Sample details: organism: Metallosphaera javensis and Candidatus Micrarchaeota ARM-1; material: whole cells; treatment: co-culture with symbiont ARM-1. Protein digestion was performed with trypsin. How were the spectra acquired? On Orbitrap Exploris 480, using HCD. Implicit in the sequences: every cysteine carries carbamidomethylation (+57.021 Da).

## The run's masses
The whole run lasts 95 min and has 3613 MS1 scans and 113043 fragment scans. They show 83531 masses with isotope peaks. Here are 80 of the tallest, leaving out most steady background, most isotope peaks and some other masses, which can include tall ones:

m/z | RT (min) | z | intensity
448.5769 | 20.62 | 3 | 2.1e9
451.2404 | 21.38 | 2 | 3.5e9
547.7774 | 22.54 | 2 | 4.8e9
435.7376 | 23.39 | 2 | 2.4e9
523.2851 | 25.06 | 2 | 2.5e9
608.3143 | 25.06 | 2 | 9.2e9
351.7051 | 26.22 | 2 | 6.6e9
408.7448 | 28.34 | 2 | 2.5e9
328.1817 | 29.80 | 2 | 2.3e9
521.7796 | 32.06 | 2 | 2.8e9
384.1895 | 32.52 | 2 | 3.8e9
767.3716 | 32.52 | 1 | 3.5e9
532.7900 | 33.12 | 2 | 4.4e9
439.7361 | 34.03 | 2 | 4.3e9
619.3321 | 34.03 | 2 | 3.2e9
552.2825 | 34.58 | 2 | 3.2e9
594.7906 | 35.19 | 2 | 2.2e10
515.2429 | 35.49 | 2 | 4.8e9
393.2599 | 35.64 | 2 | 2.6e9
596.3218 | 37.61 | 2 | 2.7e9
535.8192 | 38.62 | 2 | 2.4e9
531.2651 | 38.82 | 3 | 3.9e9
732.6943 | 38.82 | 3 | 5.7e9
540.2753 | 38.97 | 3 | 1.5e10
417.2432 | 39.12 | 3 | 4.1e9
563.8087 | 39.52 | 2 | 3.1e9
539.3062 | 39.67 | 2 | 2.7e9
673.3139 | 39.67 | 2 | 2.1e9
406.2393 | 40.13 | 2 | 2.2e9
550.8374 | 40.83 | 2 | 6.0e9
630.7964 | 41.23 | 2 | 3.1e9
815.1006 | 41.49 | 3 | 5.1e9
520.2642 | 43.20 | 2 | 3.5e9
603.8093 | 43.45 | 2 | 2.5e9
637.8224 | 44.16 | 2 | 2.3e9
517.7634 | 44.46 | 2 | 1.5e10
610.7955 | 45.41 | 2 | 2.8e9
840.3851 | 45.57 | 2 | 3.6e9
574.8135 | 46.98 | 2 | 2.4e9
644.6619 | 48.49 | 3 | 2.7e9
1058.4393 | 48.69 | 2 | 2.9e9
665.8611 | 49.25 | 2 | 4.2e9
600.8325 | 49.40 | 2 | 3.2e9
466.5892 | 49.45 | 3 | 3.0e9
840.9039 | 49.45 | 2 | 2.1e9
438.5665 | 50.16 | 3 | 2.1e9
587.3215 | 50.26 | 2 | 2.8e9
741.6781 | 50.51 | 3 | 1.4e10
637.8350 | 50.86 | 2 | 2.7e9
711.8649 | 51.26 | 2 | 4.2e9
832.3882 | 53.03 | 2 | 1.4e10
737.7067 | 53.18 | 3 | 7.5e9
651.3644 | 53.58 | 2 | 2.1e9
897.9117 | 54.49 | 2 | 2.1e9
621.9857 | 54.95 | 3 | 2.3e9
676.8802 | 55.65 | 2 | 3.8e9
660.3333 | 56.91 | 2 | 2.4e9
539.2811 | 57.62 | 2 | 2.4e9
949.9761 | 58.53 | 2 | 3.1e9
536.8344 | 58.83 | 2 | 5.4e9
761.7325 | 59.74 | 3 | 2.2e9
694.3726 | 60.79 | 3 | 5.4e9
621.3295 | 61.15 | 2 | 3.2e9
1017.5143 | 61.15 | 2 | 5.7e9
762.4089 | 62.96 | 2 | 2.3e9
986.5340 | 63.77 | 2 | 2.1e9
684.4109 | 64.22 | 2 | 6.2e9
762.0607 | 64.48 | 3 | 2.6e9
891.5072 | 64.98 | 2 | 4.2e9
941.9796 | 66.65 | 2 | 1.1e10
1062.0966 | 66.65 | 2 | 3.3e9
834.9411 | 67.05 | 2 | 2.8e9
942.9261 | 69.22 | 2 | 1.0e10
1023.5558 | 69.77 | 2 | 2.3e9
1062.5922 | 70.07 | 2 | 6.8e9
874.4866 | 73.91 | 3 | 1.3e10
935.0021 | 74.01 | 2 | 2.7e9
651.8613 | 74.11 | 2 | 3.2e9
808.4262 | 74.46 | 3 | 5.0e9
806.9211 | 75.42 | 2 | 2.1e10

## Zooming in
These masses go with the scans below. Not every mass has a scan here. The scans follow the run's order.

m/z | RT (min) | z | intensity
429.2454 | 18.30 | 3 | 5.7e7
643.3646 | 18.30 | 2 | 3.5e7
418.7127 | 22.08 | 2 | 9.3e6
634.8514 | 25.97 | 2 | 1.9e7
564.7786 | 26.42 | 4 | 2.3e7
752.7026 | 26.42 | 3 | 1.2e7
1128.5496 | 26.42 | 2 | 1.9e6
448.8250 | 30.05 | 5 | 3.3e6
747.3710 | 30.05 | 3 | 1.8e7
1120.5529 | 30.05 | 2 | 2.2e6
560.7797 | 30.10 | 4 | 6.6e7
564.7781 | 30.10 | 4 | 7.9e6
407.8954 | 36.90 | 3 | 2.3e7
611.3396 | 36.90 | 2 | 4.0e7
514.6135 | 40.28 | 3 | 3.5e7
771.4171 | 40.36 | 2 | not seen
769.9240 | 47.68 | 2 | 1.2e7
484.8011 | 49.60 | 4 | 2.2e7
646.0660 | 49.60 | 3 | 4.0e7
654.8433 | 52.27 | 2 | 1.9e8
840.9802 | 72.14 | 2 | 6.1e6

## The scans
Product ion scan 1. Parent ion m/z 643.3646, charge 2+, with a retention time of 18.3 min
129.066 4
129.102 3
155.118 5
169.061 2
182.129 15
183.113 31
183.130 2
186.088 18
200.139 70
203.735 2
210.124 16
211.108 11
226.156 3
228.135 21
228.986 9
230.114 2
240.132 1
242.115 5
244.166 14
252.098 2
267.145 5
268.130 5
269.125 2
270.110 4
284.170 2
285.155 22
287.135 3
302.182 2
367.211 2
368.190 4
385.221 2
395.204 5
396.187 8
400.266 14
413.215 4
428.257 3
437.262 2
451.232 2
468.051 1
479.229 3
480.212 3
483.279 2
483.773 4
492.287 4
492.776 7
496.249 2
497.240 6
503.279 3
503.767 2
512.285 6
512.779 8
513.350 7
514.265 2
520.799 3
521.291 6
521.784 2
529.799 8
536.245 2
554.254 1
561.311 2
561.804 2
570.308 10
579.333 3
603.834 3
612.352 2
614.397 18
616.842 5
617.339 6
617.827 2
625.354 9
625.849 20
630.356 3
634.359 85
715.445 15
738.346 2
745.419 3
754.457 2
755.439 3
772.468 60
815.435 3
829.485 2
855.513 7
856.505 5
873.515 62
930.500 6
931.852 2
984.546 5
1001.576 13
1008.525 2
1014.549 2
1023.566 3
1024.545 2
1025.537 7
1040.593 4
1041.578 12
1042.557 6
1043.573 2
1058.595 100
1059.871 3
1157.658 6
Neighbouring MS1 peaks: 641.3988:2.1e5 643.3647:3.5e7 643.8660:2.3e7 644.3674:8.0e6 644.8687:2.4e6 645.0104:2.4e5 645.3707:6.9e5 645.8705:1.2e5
Top candidate: QVGQTGTTIRPK, probability 99%
Ion assignments:
129.102 → y1-18
186.088 → internal GQ
200.139 → a2
210.124 → b2-18
211.108 → b2-17
226.156 → y2-18
228.135 → b2
230.114 → internal QT
244.166 → y2
267.145 → b3-18
268.130 → b3-17
269.125 → internal GQT-18
285.155 → b3
287.135 → internal GQT
385.221 → a4
395.204 → b4-18
396.187 → b4-17
400.266 → y3
413.215 → b4
428.257 → y8-18^2+
437.262 → y8^2+
492.287 → y9-18^2+
492.776 → y9-17^2+
496.249 → b5-18
497.240 → b5-17
512.779 → b10-18^2+
513.350 → y4
514.265 → b5
520.799 → y10-18^2+
521.291 → y10-17^2+
521.784 → b10^2+
529.799 → y10^2+
554.254 → b6-17
561.311 → b11-18^2+
561.804 → b11-17^2+
570.308 → b11^2+
579.333 → y11^2+
614.397 → y5
634.359 → precursor-18^2+
715.445 → y6
754.457 → y7-18
755.439 → y7-17
772.468 → y7
855.513 → y8-18
873.515 → y8
984.546 → y9-17
1001.576 → y9
1024.545 → b10-18
1025.537 → b10-17
1040.593 → y10-18
1041.578 → y10-17
1042.557 → b10
1058.595 → y10
1157.658 → y11

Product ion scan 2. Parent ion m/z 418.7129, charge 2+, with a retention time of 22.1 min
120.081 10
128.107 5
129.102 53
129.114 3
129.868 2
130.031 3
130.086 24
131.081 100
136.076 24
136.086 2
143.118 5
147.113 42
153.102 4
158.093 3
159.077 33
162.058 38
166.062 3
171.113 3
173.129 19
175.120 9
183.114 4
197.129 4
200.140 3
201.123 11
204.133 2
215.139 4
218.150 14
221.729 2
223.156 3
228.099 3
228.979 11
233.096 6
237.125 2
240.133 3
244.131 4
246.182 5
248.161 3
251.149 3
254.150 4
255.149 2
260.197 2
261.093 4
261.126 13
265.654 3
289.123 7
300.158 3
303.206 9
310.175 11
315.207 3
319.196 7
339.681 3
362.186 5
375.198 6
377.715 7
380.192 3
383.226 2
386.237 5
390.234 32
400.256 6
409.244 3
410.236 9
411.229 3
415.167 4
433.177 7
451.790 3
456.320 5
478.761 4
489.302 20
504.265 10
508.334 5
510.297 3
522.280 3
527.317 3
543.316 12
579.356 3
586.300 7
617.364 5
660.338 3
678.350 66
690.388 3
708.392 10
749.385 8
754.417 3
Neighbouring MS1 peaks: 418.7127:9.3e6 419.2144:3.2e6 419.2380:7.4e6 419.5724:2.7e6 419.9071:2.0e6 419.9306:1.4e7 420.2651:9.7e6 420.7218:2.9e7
Top candidate: unassigned

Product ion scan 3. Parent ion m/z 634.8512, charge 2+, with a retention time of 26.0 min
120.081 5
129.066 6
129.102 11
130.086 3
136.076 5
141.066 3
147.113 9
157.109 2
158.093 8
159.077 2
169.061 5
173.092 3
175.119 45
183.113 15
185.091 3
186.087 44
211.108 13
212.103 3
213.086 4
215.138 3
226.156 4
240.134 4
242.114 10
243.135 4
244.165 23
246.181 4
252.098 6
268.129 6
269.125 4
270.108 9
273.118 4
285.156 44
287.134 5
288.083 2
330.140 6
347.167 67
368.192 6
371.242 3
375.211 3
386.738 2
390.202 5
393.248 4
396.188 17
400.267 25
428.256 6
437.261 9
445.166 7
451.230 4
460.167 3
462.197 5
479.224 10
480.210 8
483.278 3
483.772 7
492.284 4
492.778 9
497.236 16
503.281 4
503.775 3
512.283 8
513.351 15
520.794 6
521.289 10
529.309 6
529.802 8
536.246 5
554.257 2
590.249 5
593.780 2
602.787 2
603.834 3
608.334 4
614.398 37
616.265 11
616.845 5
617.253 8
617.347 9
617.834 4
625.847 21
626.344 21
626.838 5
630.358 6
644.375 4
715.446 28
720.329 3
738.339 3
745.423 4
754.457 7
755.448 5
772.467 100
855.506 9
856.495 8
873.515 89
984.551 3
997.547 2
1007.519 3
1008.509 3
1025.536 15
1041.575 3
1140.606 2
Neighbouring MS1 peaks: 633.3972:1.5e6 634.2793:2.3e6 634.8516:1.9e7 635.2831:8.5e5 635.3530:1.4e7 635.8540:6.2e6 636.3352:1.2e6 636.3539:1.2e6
Compared with scan 1, this peptide measures about 17.03 Da lighter. The peaks in common include scan 1's y3, y4, y5, y6, y7, y8, y8^2+ and y10^2+. Moved by the same mass: scan 1's b2 to 211.108, b3 to 268.129, b4 to 396.188, b5 to 497.236, b10 to 1025.536.
Top candidate: [Gln->pyro-Glu]-QVGQTGTTIRPK, probability 99%
Ion assignments:
129.102 → y1-18
130.086 → y1-17
141.066 → internal TG-18
147.113 → y1
158.093 → internal GQ-28
159.077 → internal TG
183.113 → a2
186.087 → internal GQ
211.108 → b2
215.138 → internal TI
226.156 → y2-18
240.134 → a3
244.165 → y2
268.129 → b3
269.125 → internal GQT-18
285.156 → internal VGQ
287.134 → internal GQT
368.192 → a4
371.242 → internal TIR
386.738 → y7^2+
396.188 → b4
400.267 → y3
428.256 → y8-18^2+
437.261 → y8^2+
479.224 → b5-18
480.210 → b5-17
492.284 → y9-18^2+
492.778 → y9-17^2+
497.236 → b5
513.351 → y4
520.794 → y10-18^2+
521.289 → y10-17^2+
529.802 → y10^2+
536.246 → b6-18
554.257 → b6
614.398 → y5
625.847 → precursor-18^2+
626.344 → precursor-17^2+
715.446 → y6
738.339 → b8-18
754.457 → y7-18
755.448 → y7-17
772.467 → y7
855.506 → y8-18
856.495 → y8-17
873.515 → y8
984.551 → y9-17
997.547 → a10
1007.519 → b10-18
1008.509 → b10-17
1025.536 → b10
1041.575 → y10-17

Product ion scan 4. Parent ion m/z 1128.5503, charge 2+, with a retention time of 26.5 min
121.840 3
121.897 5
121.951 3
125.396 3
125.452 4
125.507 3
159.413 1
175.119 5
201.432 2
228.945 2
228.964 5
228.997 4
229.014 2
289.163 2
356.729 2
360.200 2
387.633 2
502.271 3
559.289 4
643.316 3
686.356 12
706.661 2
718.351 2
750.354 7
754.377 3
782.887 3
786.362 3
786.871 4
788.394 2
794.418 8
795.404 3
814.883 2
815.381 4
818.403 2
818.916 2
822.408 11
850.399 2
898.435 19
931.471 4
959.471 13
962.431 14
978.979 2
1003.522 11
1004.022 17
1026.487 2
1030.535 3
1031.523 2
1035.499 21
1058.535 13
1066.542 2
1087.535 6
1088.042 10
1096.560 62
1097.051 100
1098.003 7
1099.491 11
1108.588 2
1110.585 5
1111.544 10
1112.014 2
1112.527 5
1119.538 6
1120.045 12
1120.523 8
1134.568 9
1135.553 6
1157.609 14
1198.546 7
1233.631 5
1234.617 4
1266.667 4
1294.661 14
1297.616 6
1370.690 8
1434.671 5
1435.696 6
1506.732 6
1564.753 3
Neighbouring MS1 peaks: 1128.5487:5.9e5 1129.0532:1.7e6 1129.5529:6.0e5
Top candidate: ADIGSLAGHHVVHPDTM[Oxidation]AAANR, probability 99%
Ion assignments:
175.119 → y1
289.163 → y2
360.200 → y3
502.271 → y5
686.356 → y7-64
750.354 → y7
782.887 → y15-64^2+
794.418 → a9
795.404 → b16-18^2+
814.883 → y15^2+
815.381 → y15^2+ isotope
818.403 → y16-64^2+
822.408 → b9
850.399 → y16^2+
898.435 → y17-17^2+
931.471 → a10
959.471 → b10
962.431 → y9
978.979 → y19^2+
1003.522 → y20-64^2+
1004.022 → y20-64^2+ isotope
1030.535 → a11
1035.499 → y20^2+
1058.535 → b11
1099.491 → y10
1119.538 → precursor-18^2+
1120.045 → precursor-17^2+
1134.568 → y11-64
1157.609 → b12
1198.546 → y11
1233.631 → y12-64
1266.667 → a13
1294.661 → b13
1297.616 → y12
1370.690 → y13-64
1434.671 → y13
1506.732 → b15

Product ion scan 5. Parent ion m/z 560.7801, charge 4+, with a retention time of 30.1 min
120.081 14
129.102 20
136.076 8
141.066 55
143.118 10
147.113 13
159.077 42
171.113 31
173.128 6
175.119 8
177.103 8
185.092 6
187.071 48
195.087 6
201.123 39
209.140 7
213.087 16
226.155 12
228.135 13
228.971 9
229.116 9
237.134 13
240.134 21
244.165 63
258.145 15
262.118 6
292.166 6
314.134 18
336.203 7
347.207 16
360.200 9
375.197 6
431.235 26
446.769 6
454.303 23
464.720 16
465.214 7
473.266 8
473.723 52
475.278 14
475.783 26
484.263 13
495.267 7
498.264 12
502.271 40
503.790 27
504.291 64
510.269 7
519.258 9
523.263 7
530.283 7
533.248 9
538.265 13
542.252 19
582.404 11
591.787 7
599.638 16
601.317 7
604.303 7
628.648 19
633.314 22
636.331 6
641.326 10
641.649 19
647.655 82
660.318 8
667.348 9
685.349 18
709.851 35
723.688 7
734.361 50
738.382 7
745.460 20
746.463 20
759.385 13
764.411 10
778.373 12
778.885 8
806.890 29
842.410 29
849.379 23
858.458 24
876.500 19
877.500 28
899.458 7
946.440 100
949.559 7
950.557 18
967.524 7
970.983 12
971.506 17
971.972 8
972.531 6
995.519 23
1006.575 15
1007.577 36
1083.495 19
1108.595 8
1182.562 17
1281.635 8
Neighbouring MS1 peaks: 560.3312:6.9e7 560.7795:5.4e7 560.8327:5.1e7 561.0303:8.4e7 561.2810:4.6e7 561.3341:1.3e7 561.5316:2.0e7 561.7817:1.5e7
Compared with scan 4, this peptide measures about 15.99 Da lighter. The peaks in common include that scan's y1, y3 and y5. Shifted by that mass: scan 4's y7 to 734.361, y9 to 946.440, y10 to 1083.495, y11 to 1182.562, y12 to 1281.635.
Top candidate: ADIGSLAGHHVVHPDTMAAANR, probability 99%
Ion assignments:
143.118 → internal IG-28
159.077 → a2
171.113 → internal IG
173.128 → internal SL-28
175.119 → y1
185.092 → internal PD-28
187.071 → b2
195.087 → internal GH
201.123 → internal SL
209.140 → internal HV-28
213.087 → internal PD
229.116 → internal DI
237.134 → internal HV
240.134 → internal IGS-18
258.145 → internal IGS
314.134 → internal PDT
336.203 → internal HVV
360.200 → y3
431.235 → y4
464.720 → y9-18^2+
465.214 → y9-17^2+
473.723 → y9^2+
502.271 → y5
519.258 → y14^3+
533.248 → y10-18^2+
538.265 → y15^3+
542.252 → y10^2+
591.787 → y11^2+
599.638 → y17^3+
628.648 → y18^3+
633.314 → y6
641.326 → y12^2+
647.655 → y19^3+
667.348 → b8-18
685.349 → b8
709.851 → y13^2+
723.688 → y21^3+
734.361 → y7
778.373 → y14^2+
806.890 → y15^2+
842.410 → y16^2+
849.379 → y8
946.440 → y9
970.983 → y19^2+
1083.495 → y10
1182.562 → y11
1281.635 → y12

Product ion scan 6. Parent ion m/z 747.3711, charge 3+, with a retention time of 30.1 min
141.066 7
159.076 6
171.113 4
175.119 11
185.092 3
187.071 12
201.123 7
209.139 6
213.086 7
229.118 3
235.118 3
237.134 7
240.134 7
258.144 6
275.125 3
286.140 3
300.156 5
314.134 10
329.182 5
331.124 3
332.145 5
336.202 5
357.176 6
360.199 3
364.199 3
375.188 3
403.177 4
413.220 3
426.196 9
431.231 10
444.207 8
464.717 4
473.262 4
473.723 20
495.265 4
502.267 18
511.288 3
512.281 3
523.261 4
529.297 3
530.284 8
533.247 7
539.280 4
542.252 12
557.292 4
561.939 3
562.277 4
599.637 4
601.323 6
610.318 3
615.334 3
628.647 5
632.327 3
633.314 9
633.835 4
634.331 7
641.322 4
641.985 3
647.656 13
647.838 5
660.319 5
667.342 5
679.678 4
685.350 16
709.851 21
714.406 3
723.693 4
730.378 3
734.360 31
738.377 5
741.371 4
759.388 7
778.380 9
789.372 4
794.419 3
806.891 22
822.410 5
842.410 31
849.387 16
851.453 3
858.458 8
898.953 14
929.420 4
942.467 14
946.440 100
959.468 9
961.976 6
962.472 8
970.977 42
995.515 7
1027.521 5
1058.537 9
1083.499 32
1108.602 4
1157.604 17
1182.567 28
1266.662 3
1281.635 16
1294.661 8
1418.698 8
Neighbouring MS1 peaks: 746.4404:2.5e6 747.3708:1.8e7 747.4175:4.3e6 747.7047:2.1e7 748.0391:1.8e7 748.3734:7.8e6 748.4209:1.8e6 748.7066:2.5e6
The same neutral mass as scan 5, at another charge and at about the same time. Shared peaks include scan 5's y12^2+, y13^2+, y14^2+, y15^2+, y16^2+, y19^2+, y19^3+ and y21^3+.
Top candidate: ADIGSLAGHHVVHPDTMAAANR, probability 99%
Ion assignments:
159.076 → a2
171.113 → internal IG
175.119 → y1
185.092 → internal PD-28
187.071 → b2
201.123 → internal SL
209.139 → internal HV-28
213.086 → internal PD
229.118 → internal DI
235.118 → internal HP
237.134 → internal HV
240.134 → internal IGS-18
258.144 → internal IGS
275.125 → internal HH
286.140 → internal DIG
300.156 → b3
314.134 → internal PDT
329.182 → a4
332.145 → internal GHH
336.202 → internal HVV
357.176 → b4
360.199 → y3
426.196 → b5-18
431.231 → y4
444.207 → b5
464.717 → y9-18^2+
473.262 → internal HHVV
473.723 → y9^2+
529.297 → a6
533.247 → y10-18^2+
539.280 → b6-18
542.252 → y10^2+
557.292 → b6
610.318 → b7-18
633.314 → y6
641.322 → y12^2+
647.656 → y19^3+
647.838 → b13^2+
667.342 → b8-18
685.350 → b8
709.851 → y13^2+
723.693 → y21^3+
734.360 → y7
741.371 → precursor-18^3+
778.380 → y14^2+
794.419 → a9
806.891 → y15^2+
822.410 → b9
842.410 → y16^2+
849.387 → y8
898.953 → y17^2+
929.420 → y9-17
942.467 → y18^2+
946.440 → y9
959.468 → b10
961.976 → y19-18^2+
962.472 → y19-17^2+
970.977 → y19^2+
1027.521 → y20^2+
1058.537 → b11
1083.499 → y10
1157.604 → b12
1182.567 → y11
1266.662 → a13
1281.635 → y12
1294.661 → b13
1418.698 → y13

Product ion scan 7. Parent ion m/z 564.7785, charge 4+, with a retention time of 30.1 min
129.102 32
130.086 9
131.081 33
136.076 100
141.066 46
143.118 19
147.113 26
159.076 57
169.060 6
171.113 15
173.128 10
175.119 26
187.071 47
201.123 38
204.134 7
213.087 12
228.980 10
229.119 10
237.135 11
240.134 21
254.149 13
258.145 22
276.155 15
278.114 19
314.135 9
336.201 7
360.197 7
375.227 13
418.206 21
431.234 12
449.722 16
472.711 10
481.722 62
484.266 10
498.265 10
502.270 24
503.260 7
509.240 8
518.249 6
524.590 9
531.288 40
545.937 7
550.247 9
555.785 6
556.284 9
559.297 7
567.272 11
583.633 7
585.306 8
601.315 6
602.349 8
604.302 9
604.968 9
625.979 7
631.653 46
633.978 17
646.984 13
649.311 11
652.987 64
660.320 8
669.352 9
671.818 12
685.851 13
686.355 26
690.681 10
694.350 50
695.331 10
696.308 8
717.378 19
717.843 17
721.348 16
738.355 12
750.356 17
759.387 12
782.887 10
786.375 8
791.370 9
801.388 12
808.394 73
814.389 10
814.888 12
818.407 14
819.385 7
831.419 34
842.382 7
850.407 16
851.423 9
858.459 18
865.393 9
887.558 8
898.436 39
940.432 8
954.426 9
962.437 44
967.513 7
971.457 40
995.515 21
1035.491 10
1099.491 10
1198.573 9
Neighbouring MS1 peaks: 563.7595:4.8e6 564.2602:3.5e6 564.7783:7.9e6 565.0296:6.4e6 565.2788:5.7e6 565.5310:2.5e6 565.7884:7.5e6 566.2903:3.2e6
Same neutral mass as scan 4, at another charge, but 4 min later. Recurring here: that scan's y1, y3, y5, y7, y9, y10, y15^2+ and y16^2+.
Top candidate: ADIGSLAGHHVVHPDTM[Oxidation]AAANR, probability 99%
Ion assignments:
159.076 → a2
169.060 → b2-18
175.119 → y1
187.071 → b2
240.134 → internal IGS-18
258.145 → internal IGS
314.135 → internal PDT
336.201 → internal HVV
360.197 → y3
431.234 → y4
449.722 → y9-64^2+
472.711 → y9-18^2+
481.722 → y9^2+
502.270 → y5
518.249 → y10-64^2+
524.590 → y14^3+
550.247 → y10^2+
567.272 → y16^3+
585.306 → y6-64
604.968 → y17^3+
633.978 → y18^3+
649.311 → y6
652.987 → y19^3+
685.851 → y13-64^2+
686.355 → y7-64
690.681 → y20^3+
717.843 → y13^2+
750.356 → y7
782.887 → y15-64^2+
786.375 → y14^2+
801.388 → y8-64
814.888 → y15^2+
818.407 → y16-64^2+
850.407 → y16^2+
865.393 → y8
898.436 → y17-17^2+
962.437 → y9
1035.491 → y10-64
1099.491 → y10
1198.573 → y11

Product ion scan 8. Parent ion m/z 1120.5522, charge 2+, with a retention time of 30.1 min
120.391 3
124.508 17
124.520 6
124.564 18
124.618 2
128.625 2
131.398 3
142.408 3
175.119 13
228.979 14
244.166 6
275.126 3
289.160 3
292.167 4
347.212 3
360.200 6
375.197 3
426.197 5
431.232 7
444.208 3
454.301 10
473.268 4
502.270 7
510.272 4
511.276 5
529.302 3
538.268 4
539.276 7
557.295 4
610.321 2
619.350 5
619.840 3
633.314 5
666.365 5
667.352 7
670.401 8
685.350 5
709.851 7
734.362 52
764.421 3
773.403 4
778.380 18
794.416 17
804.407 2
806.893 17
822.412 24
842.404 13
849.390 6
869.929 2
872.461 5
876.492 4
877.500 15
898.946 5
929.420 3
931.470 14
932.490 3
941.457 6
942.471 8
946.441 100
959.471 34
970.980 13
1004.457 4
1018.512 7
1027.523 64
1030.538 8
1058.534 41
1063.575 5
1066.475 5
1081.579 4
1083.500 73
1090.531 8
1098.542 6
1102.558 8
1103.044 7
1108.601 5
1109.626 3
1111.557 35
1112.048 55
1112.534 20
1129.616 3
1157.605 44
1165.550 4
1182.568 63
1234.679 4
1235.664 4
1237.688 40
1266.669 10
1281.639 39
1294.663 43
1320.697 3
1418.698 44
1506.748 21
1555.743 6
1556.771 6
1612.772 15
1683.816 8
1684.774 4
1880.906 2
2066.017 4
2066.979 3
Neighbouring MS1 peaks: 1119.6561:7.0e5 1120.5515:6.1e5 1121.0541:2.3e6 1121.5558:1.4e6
The same neutral mass as scan 5, in a different charge state and at about the same time. Shared peaks include that scan's y10, y11, y12, y13^2+, y14^2+, y15^2+, y16^2+ and y19^2+.
Top candidate: ADIGSLAGHHVVHPDTMAAANR, probability 99%
Ion assignments:
175.119 → y1
275.126 → internal HH
289.160 → y2
360.200 → y3
426.197 → b5-18
431.232 → y4
444.208 → b5
502.270 → y5
529.302 → a6
539.276 → b6-18
557.295 → b6
610.321 → b7-18
633.314 → y6
685.350 → b8
709.851 → y13^2+
734.362 → y7
778.380 → y14^2+
794.416 → a9
804.407 → b16^2+
806.893 → y15^2+
822.412 → b9
842.404 → y16^2+
849.390 → y8
869.929 → b17^2+
898.946 → y17^2+
929.420 → y9-17
931.470 → a10
941.457 → b10-18
942.471 → y18^2+
946.441 → y9
959.471 → b10
970.980 → y19^2+
1018.512 → y20-18^2+
1027.523 → y20^2+
1030.538 → a11
1058.534 → b11
1066.475 → y10-17
1083.500 → y10
1111.557 → precursor-18^2+
1112.048 → precursor-17^2+
1129.616 → a12
1157.605 → b12
1165.550 → y11-17
1182.568 → y11
1266.669 → a13
1281.639 → y12
1294.663 → b13
1418.698 → y13
1506.748 → b15
1555.743 → y14
1612.772 → y15
1683.816 → y16
1880.906 → b19

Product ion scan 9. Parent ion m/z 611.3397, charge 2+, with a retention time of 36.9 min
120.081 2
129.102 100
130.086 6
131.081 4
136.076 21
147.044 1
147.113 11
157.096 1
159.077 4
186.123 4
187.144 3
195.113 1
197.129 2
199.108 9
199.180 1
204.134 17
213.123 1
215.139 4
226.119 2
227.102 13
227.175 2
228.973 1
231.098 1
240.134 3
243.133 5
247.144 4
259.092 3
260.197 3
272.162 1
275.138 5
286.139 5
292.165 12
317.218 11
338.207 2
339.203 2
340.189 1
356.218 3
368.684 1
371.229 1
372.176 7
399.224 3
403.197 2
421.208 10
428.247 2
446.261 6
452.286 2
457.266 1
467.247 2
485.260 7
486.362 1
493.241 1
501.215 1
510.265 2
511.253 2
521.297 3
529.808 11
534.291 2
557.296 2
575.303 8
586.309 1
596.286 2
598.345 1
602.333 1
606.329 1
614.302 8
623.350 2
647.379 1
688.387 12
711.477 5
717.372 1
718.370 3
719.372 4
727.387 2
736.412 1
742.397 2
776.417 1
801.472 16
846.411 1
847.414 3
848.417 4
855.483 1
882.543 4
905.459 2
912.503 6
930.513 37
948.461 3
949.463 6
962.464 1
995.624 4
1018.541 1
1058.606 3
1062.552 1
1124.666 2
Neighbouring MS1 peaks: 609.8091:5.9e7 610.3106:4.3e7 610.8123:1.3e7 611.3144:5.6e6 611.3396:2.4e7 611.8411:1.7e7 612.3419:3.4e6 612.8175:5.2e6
Top candidate: YKELLEEIGK, probability 99%
Ion assignments:
129.102 → y1-18
130.086 → y1-17
136.076 → immonium Y
147.113 → y1
186.123 → y2-18
199.180 → internal LL-28
204.134 → y2
215.139 → internal EL-28
227.175 → internal LL
231.098 → internal EE-28
243.133 → internal EL
259.092 → internal EE
275.138 → b2-17
292.165 → b2
317.218 → y3
338.207 → internal ELL-18
356.218 → internal ELL
371.229 → internal KEL
372.176 → internal LEE
403.197 → b3-18
421.208 → b3
428.247 → y4-18
446.261 → y4
485.260 → internal ELLE
521.297 → y9-17^2+
529.808 → y9^2+
534.291 → b4
557.296 → y5-18
575.303 → y5
602.333 → precursor-18^2+
647.379 → b5
688.387 → y6
776.417 → b6
801.472 → y7
905.459 → b7
912.503 → y8-18
930.513 → y8
1018.541 → b8
1058.606 → y9

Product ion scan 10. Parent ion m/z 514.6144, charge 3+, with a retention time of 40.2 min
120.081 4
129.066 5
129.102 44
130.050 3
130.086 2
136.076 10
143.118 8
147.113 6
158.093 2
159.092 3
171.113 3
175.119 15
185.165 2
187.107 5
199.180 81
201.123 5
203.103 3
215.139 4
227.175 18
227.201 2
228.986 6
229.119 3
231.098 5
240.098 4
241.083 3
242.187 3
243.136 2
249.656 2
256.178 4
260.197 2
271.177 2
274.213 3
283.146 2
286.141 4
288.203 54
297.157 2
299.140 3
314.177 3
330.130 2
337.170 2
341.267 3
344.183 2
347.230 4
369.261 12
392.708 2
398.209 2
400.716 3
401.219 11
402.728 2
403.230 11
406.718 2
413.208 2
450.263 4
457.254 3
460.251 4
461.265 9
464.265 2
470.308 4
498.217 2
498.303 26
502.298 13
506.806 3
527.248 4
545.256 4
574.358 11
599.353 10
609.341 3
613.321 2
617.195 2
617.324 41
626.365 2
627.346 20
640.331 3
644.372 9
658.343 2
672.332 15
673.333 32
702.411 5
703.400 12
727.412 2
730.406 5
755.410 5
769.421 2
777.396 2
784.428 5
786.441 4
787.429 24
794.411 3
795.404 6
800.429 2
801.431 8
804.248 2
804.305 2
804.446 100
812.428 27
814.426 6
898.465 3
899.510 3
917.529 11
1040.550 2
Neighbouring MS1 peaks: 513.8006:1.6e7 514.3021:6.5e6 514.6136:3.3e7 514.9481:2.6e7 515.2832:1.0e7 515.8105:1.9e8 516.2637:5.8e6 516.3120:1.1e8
Top candidate: RVLEEQGLDVDIR, probability 99%
Ion assignments:
120.081 → b2-17^2+
158.093 → y1-17
175.119 → y1
249.656 → b4^2+
256.178 → b2
271.177 → y2-17
286.141 → internal GLD
288.203 → y2
314.177 → b5^2+
330.130 → internal DVD
341.267 → a3
369.261 → b3
403.230 → y3
406.718 → b7^2+
470.308 → a4
498.303 → b4
502.298 → y4
599.353 → a5
609.341 → b5-18
617.324 → y5
627.346 → b5
727.412 → a6
730.406 → y6
755.410 → b6
769.421 → y7-18
784.428 → a7
787.429 → y7
794.411 → b7-18
795.404 → b7-17
812.428 → b7
898.465 → y8-17

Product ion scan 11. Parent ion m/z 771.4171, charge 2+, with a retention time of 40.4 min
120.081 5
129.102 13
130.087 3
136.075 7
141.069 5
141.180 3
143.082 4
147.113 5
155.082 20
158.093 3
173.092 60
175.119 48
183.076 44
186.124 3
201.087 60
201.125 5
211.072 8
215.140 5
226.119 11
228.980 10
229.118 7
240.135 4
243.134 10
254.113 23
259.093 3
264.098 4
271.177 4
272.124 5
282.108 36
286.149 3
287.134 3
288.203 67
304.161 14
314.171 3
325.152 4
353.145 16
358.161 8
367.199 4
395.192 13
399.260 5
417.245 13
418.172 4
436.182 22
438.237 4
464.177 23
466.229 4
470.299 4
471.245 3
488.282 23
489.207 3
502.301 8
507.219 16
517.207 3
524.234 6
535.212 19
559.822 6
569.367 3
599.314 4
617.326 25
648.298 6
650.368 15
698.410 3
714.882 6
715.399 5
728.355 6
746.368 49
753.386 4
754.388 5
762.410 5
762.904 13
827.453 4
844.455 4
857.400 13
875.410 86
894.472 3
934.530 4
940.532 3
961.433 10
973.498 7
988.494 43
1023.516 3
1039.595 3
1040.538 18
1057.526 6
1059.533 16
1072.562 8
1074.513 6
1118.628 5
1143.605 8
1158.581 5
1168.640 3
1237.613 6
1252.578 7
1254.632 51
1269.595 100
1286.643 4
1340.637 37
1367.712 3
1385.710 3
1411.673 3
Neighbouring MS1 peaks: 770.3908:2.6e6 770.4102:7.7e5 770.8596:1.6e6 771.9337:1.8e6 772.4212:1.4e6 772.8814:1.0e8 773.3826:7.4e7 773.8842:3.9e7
Same neutral mass as scan 10, at another charge and at about the same time. Recurring here: that scan's y1, y2, y4 and y5.
Top candidate: RVLEEQGLDVDIR, probability 99%
Ion assignments:
158.093 → y1-17
175.119 → y1
271.177 → y2-17
288.203 → y2
502.301 → y4
599.314 → y5-18
617.326 → y5
762.410 → precursor-18^2+
762.904 → precursor-17^2+
1023.516 → b9-17
1040.538 → b9
1237.613 → b11-17
1254.632 → b11
1367.712 → b12

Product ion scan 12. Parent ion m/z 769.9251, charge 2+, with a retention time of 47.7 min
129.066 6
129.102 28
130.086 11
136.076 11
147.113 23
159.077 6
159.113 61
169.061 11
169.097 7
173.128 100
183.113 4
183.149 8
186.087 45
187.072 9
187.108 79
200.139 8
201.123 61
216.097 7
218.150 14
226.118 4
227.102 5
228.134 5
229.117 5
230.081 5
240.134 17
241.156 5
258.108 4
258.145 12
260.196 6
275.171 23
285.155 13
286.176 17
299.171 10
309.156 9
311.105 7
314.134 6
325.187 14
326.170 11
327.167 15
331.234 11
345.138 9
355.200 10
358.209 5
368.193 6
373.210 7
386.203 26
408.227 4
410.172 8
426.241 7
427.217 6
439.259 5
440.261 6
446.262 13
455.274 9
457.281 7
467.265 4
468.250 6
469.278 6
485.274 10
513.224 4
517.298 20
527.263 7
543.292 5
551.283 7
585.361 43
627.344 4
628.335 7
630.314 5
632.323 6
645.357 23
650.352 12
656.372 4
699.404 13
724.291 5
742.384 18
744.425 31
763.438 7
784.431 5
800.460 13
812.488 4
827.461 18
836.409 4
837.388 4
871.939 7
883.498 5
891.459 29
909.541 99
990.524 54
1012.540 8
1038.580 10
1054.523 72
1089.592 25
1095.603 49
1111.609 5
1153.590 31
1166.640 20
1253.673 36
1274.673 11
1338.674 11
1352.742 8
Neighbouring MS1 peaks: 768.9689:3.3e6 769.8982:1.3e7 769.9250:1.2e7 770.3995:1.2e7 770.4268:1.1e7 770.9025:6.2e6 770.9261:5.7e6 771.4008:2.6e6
Top candidate: SVVSAGEPLNPEVIK, probability 99%
Ion assignments:
129.102 → y1-18
130.086 → y1-17
147.113 → y1
159.113 → a2
169.097 → b2-18
187.108 → b2
216.097 → internal SAG
240.134 → internal VSA-18
258.108 → internal AGE
258.145 → internal VSA
260.196 → y2
286.176 → b3
325.187 → internal PLN
326.170 → internal PEV
345.138 → internal SAGE
355.200 → b4-18
373.210 → b4
455.274 → y8^2+
551.283 → internal PLNPE
585.361 → y5
627.344 → y12^2+
630.314 → b7
650.352 → internal PLNPEV
699.404 → y6
812.488 → y7
909.541 → y8
1038.580 → y9
1095.603 → y10
1166.640 → y11
1253.673 → y12
1352.742 → y13

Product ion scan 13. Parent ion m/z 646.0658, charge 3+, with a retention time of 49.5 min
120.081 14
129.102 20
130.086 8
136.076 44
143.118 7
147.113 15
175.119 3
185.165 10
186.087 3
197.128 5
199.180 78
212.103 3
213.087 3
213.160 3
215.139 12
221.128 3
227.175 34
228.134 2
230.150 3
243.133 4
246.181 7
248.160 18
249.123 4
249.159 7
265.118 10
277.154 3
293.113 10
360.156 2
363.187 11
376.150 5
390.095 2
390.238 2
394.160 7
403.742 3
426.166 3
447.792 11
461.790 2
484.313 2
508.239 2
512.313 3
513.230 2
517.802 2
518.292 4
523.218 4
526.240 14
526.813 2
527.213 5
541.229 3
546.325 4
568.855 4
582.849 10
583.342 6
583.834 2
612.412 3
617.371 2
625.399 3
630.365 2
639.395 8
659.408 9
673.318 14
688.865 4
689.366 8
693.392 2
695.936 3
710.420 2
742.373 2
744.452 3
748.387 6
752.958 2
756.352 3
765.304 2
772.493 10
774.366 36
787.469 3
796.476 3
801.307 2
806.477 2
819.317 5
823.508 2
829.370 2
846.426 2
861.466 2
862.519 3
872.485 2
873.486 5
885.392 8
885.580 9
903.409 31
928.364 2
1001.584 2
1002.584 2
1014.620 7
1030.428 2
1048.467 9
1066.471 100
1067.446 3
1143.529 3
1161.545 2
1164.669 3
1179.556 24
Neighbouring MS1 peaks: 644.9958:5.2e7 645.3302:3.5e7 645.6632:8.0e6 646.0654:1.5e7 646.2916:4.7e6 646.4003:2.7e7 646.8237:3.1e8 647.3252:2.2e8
Top candidate: LVK[Methyl]EKPNVELILNSVVK, probability 65%; or LVKE[Methyl]KPNVELILNSVVK, probability 20%
The fragments leave the site open.
Ion assignments (first sequence):
129.102 → y1-18
130.086 → y1-17
147.113 → y1
185.165 → a2
213.160 → b2
246.181 → y2
403.742 → b7-17^2+
461.790 → b8^2+
484.313 → b4
517.802 → b9-17^2+
546.325 → y5
582.849 → b10^2+
612.412 → b5
639.395 → b11^2+
659.408 → y6
695.936 → b12^2+
744.452 → b13-17^2+
752.958 → b13^2+
772.493 → y7
787.469 → b14-18^2+
796.476 → b14^2+
806.477 → b7-17
823.508 → b7
862.519 → y15^2+
885.580 → y8
1014.620 → y9

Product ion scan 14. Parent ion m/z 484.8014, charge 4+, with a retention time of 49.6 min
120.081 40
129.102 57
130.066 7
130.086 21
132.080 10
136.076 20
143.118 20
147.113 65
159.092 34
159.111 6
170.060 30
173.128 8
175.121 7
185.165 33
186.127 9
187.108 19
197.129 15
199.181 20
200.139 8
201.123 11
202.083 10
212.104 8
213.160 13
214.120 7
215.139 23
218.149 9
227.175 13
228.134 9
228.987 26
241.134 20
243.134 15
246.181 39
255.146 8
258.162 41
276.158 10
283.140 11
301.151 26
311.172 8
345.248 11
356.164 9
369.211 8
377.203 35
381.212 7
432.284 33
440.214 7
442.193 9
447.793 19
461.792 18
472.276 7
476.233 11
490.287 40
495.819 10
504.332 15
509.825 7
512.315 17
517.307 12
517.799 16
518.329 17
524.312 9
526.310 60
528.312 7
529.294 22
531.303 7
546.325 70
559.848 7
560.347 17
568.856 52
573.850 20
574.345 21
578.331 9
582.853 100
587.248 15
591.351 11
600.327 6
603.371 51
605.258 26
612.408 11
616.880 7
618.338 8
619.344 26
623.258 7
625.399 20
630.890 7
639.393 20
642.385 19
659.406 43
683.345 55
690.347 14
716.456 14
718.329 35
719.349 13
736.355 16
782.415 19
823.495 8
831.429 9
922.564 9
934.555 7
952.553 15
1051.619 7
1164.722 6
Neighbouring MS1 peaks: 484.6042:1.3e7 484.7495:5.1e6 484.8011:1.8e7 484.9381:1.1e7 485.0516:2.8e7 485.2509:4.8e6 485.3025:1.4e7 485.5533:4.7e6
Top candidate: LVK[Methyl]EKPNVELILNSVVK, probability 35%; or LVKEK[Methyl]PNVELILNSVVK, probability 35%; or LVKE[Methyl]KPNVELILNSVVK, probability 10%
The fragments leave the site open.
Ion assignments (first sequence):
129.102 → y1-18
130.086 → y1-17
147.113 → y1
173.128 → y3^2+
185.165 → a2
213.160 → b2
246.181 → y2
283.140 → internal NSV-18
301.151 → internal NSV
311.172 → internal PNV
345.248 → y3
432.284 → y4
440.214 → internal PNVE
461.792 → b8^2+
517.307 → b9-18^2+
517.799 → b9-17^2+
526.310 → b9^2+
528.312 → y5-18
529.294 → y5-17
546.325 → y5
573.850 → b10-18^2+
574.345 → b10-17^2+
582.853 → b10^2+
612.408 → b5
630.890 → b11-17^2+
639.393 → b11^2+
642.385 → y6-17
659.406 → y6
823.495 → b7
922.564 → b8
1051.619 → b9
1164.722 → b10

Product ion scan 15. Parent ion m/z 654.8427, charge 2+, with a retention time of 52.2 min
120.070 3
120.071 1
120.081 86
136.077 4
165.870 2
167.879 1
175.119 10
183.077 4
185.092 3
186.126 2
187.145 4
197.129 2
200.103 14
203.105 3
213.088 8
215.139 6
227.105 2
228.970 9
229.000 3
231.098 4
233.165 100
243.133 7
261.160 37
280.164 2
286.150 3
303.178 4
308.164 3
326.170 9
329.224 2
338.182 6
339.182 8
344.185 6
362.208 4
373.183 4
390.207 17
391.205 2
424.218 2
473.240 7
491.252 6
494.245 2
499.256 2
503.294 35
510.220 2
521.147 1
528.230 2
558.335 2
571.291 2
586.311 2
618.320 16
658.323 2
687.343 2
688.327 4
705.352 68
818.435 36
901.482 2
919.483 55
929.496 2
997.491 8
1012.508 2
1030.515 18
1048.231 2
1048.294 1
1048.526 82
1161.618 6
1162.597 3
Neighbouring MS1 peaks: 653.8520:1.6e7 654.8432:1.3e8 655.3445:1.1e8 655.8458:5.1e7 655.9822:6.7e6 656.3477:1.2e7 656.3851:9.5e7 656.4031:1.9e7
Top candidate: FLETLSDISQR, probability 99%
Ion assignments:
120.081 → immonium F
175.119 → y1
187.145 → internal TL-28
197.129 → internal TL-18
203.105 → internal ET-28
213.088 → internal ET-18
215.139 → internal TL
231.098 → internal ET
233.165 → a2
243.133 → internal LE
261.160 → b2
286.150 → y2-17
303.178 → y2
362.208 → a3
373.183 → y3-17
390.207 → b3
473.240 → b4-18
491.252 → b4
503.294 → y4
618.320 → y5
687.343 → y6-18
688.327 → y6-17
705.352 → y6
818.435 → y7
919.483 → b8
1030.515 → y9-18
1048.526 → y9
1161.618 → y10

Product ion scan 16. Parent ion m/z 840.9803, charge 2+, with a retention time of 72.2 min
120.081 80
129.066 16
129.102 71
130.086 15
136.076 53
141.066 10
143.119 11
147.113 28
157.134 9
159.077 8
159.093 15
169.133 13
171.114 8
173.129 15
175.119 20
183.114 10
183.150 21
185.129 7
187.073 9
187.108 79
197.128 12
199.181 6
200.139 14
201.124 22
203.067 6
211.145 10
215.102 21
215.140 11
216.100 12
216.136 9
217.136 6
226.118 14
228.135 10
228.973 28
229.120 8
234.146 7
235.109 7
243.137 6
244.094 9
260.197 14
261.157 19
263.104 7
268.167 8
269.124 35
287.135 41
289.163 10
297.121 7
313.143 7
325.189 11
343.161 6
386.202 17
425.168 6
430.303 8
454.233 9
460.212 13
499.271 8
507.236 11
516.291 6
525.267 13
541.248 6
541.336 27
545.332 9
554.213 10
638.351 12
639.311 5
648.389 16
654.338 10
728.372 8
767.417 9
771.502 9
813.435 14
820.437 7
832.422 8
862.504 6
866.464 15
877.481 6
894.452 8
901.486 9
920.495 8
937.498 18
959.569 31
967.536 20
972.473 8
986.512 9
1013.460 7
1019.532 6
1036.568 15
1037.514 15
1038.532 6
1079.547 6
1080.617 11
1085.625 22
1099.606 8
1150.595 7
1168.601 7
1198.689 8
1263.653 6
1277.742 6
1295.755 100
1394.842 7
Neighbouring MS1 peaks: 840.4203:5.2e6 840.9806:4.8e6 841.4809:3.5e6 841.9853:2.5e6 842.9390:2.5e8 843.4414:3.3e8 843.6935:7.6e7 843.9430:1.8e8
Top candidate: ASQVPINEALLDAVIK, probability 99%
Ion assignments:
129.102 → y1-18
130.086 → y1-17
141.066 → b2-18
147.113 → y1
159.077 → b2
260.197 → y2
269.124 → b3-18
287.135 → b3
325.189 → internal QVP
386.202 → b4
430.303 → y4
454.233 → internal PINE
525.267 → internal PINEA
545.332 → y5
638.351 → internal PINEAL
648.389 → y12^2+
771.502 → y7
1085.625 → y10
1198.689 → y11
1277.742 → y12-18
1295.755 → y12
1394.842 → y13

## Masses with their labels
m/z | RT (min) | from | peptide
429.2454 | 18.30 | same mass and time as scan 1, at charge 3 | QVGQTGTTIRPK
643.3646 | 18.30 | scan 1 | QVGQTGTTIRPK
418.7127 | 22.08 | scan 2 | unassigned
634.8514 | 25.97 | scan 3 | [Gln->pyro-Glu]-QVGQTGTTIRPK
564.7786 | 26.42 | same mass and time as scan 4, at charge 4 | ADIGSLAGHHVVHPDTM[Oxidation]AAANR
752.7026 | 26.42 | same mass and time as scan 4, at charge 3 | ADIGSLAGHHVVHPDTM[Oxidation]AAANR
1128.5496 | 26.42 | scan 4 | ADIGSLAGHHVVHPDTM[Oxidation]AAANR
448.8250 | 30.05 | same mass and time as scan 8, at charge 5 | ADIGSLAGHHVVHPDTMAAANR
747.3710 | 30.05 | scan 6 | ADIGSLAGHHVVHPDTMAAANR
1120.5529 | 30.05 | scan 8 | ADIGSLAGHHVVHPDTMAAANR
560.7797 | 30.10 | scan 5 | ADIGSLAGHHVVHPDTMAAANR
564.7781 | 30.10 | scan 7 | ADIGSLAGHHVVHPDTM[Oxidation]AAANR
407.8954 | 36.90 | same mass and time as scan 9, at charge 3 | YKELLEEIGK
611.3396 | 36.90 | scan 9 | YKELLEEIGK
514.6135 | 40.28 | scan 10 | RVLEEQGLDVDIR
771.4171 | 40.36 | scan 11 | RVLEEQGLDVDIR
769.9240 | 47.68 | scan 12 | SVVSAGEPLNPEVIK
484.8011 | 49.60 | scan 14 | LVK[Methyl]EKPNVELILNSVVK (site uncertain)
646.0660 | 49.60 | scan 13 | LVK[Methyl]EKPNVELILNSVVK (site uncertain)
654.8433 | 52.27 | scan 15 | FLETLSDISQR
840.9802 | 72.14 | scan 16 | ASQVPINEALLDAVIK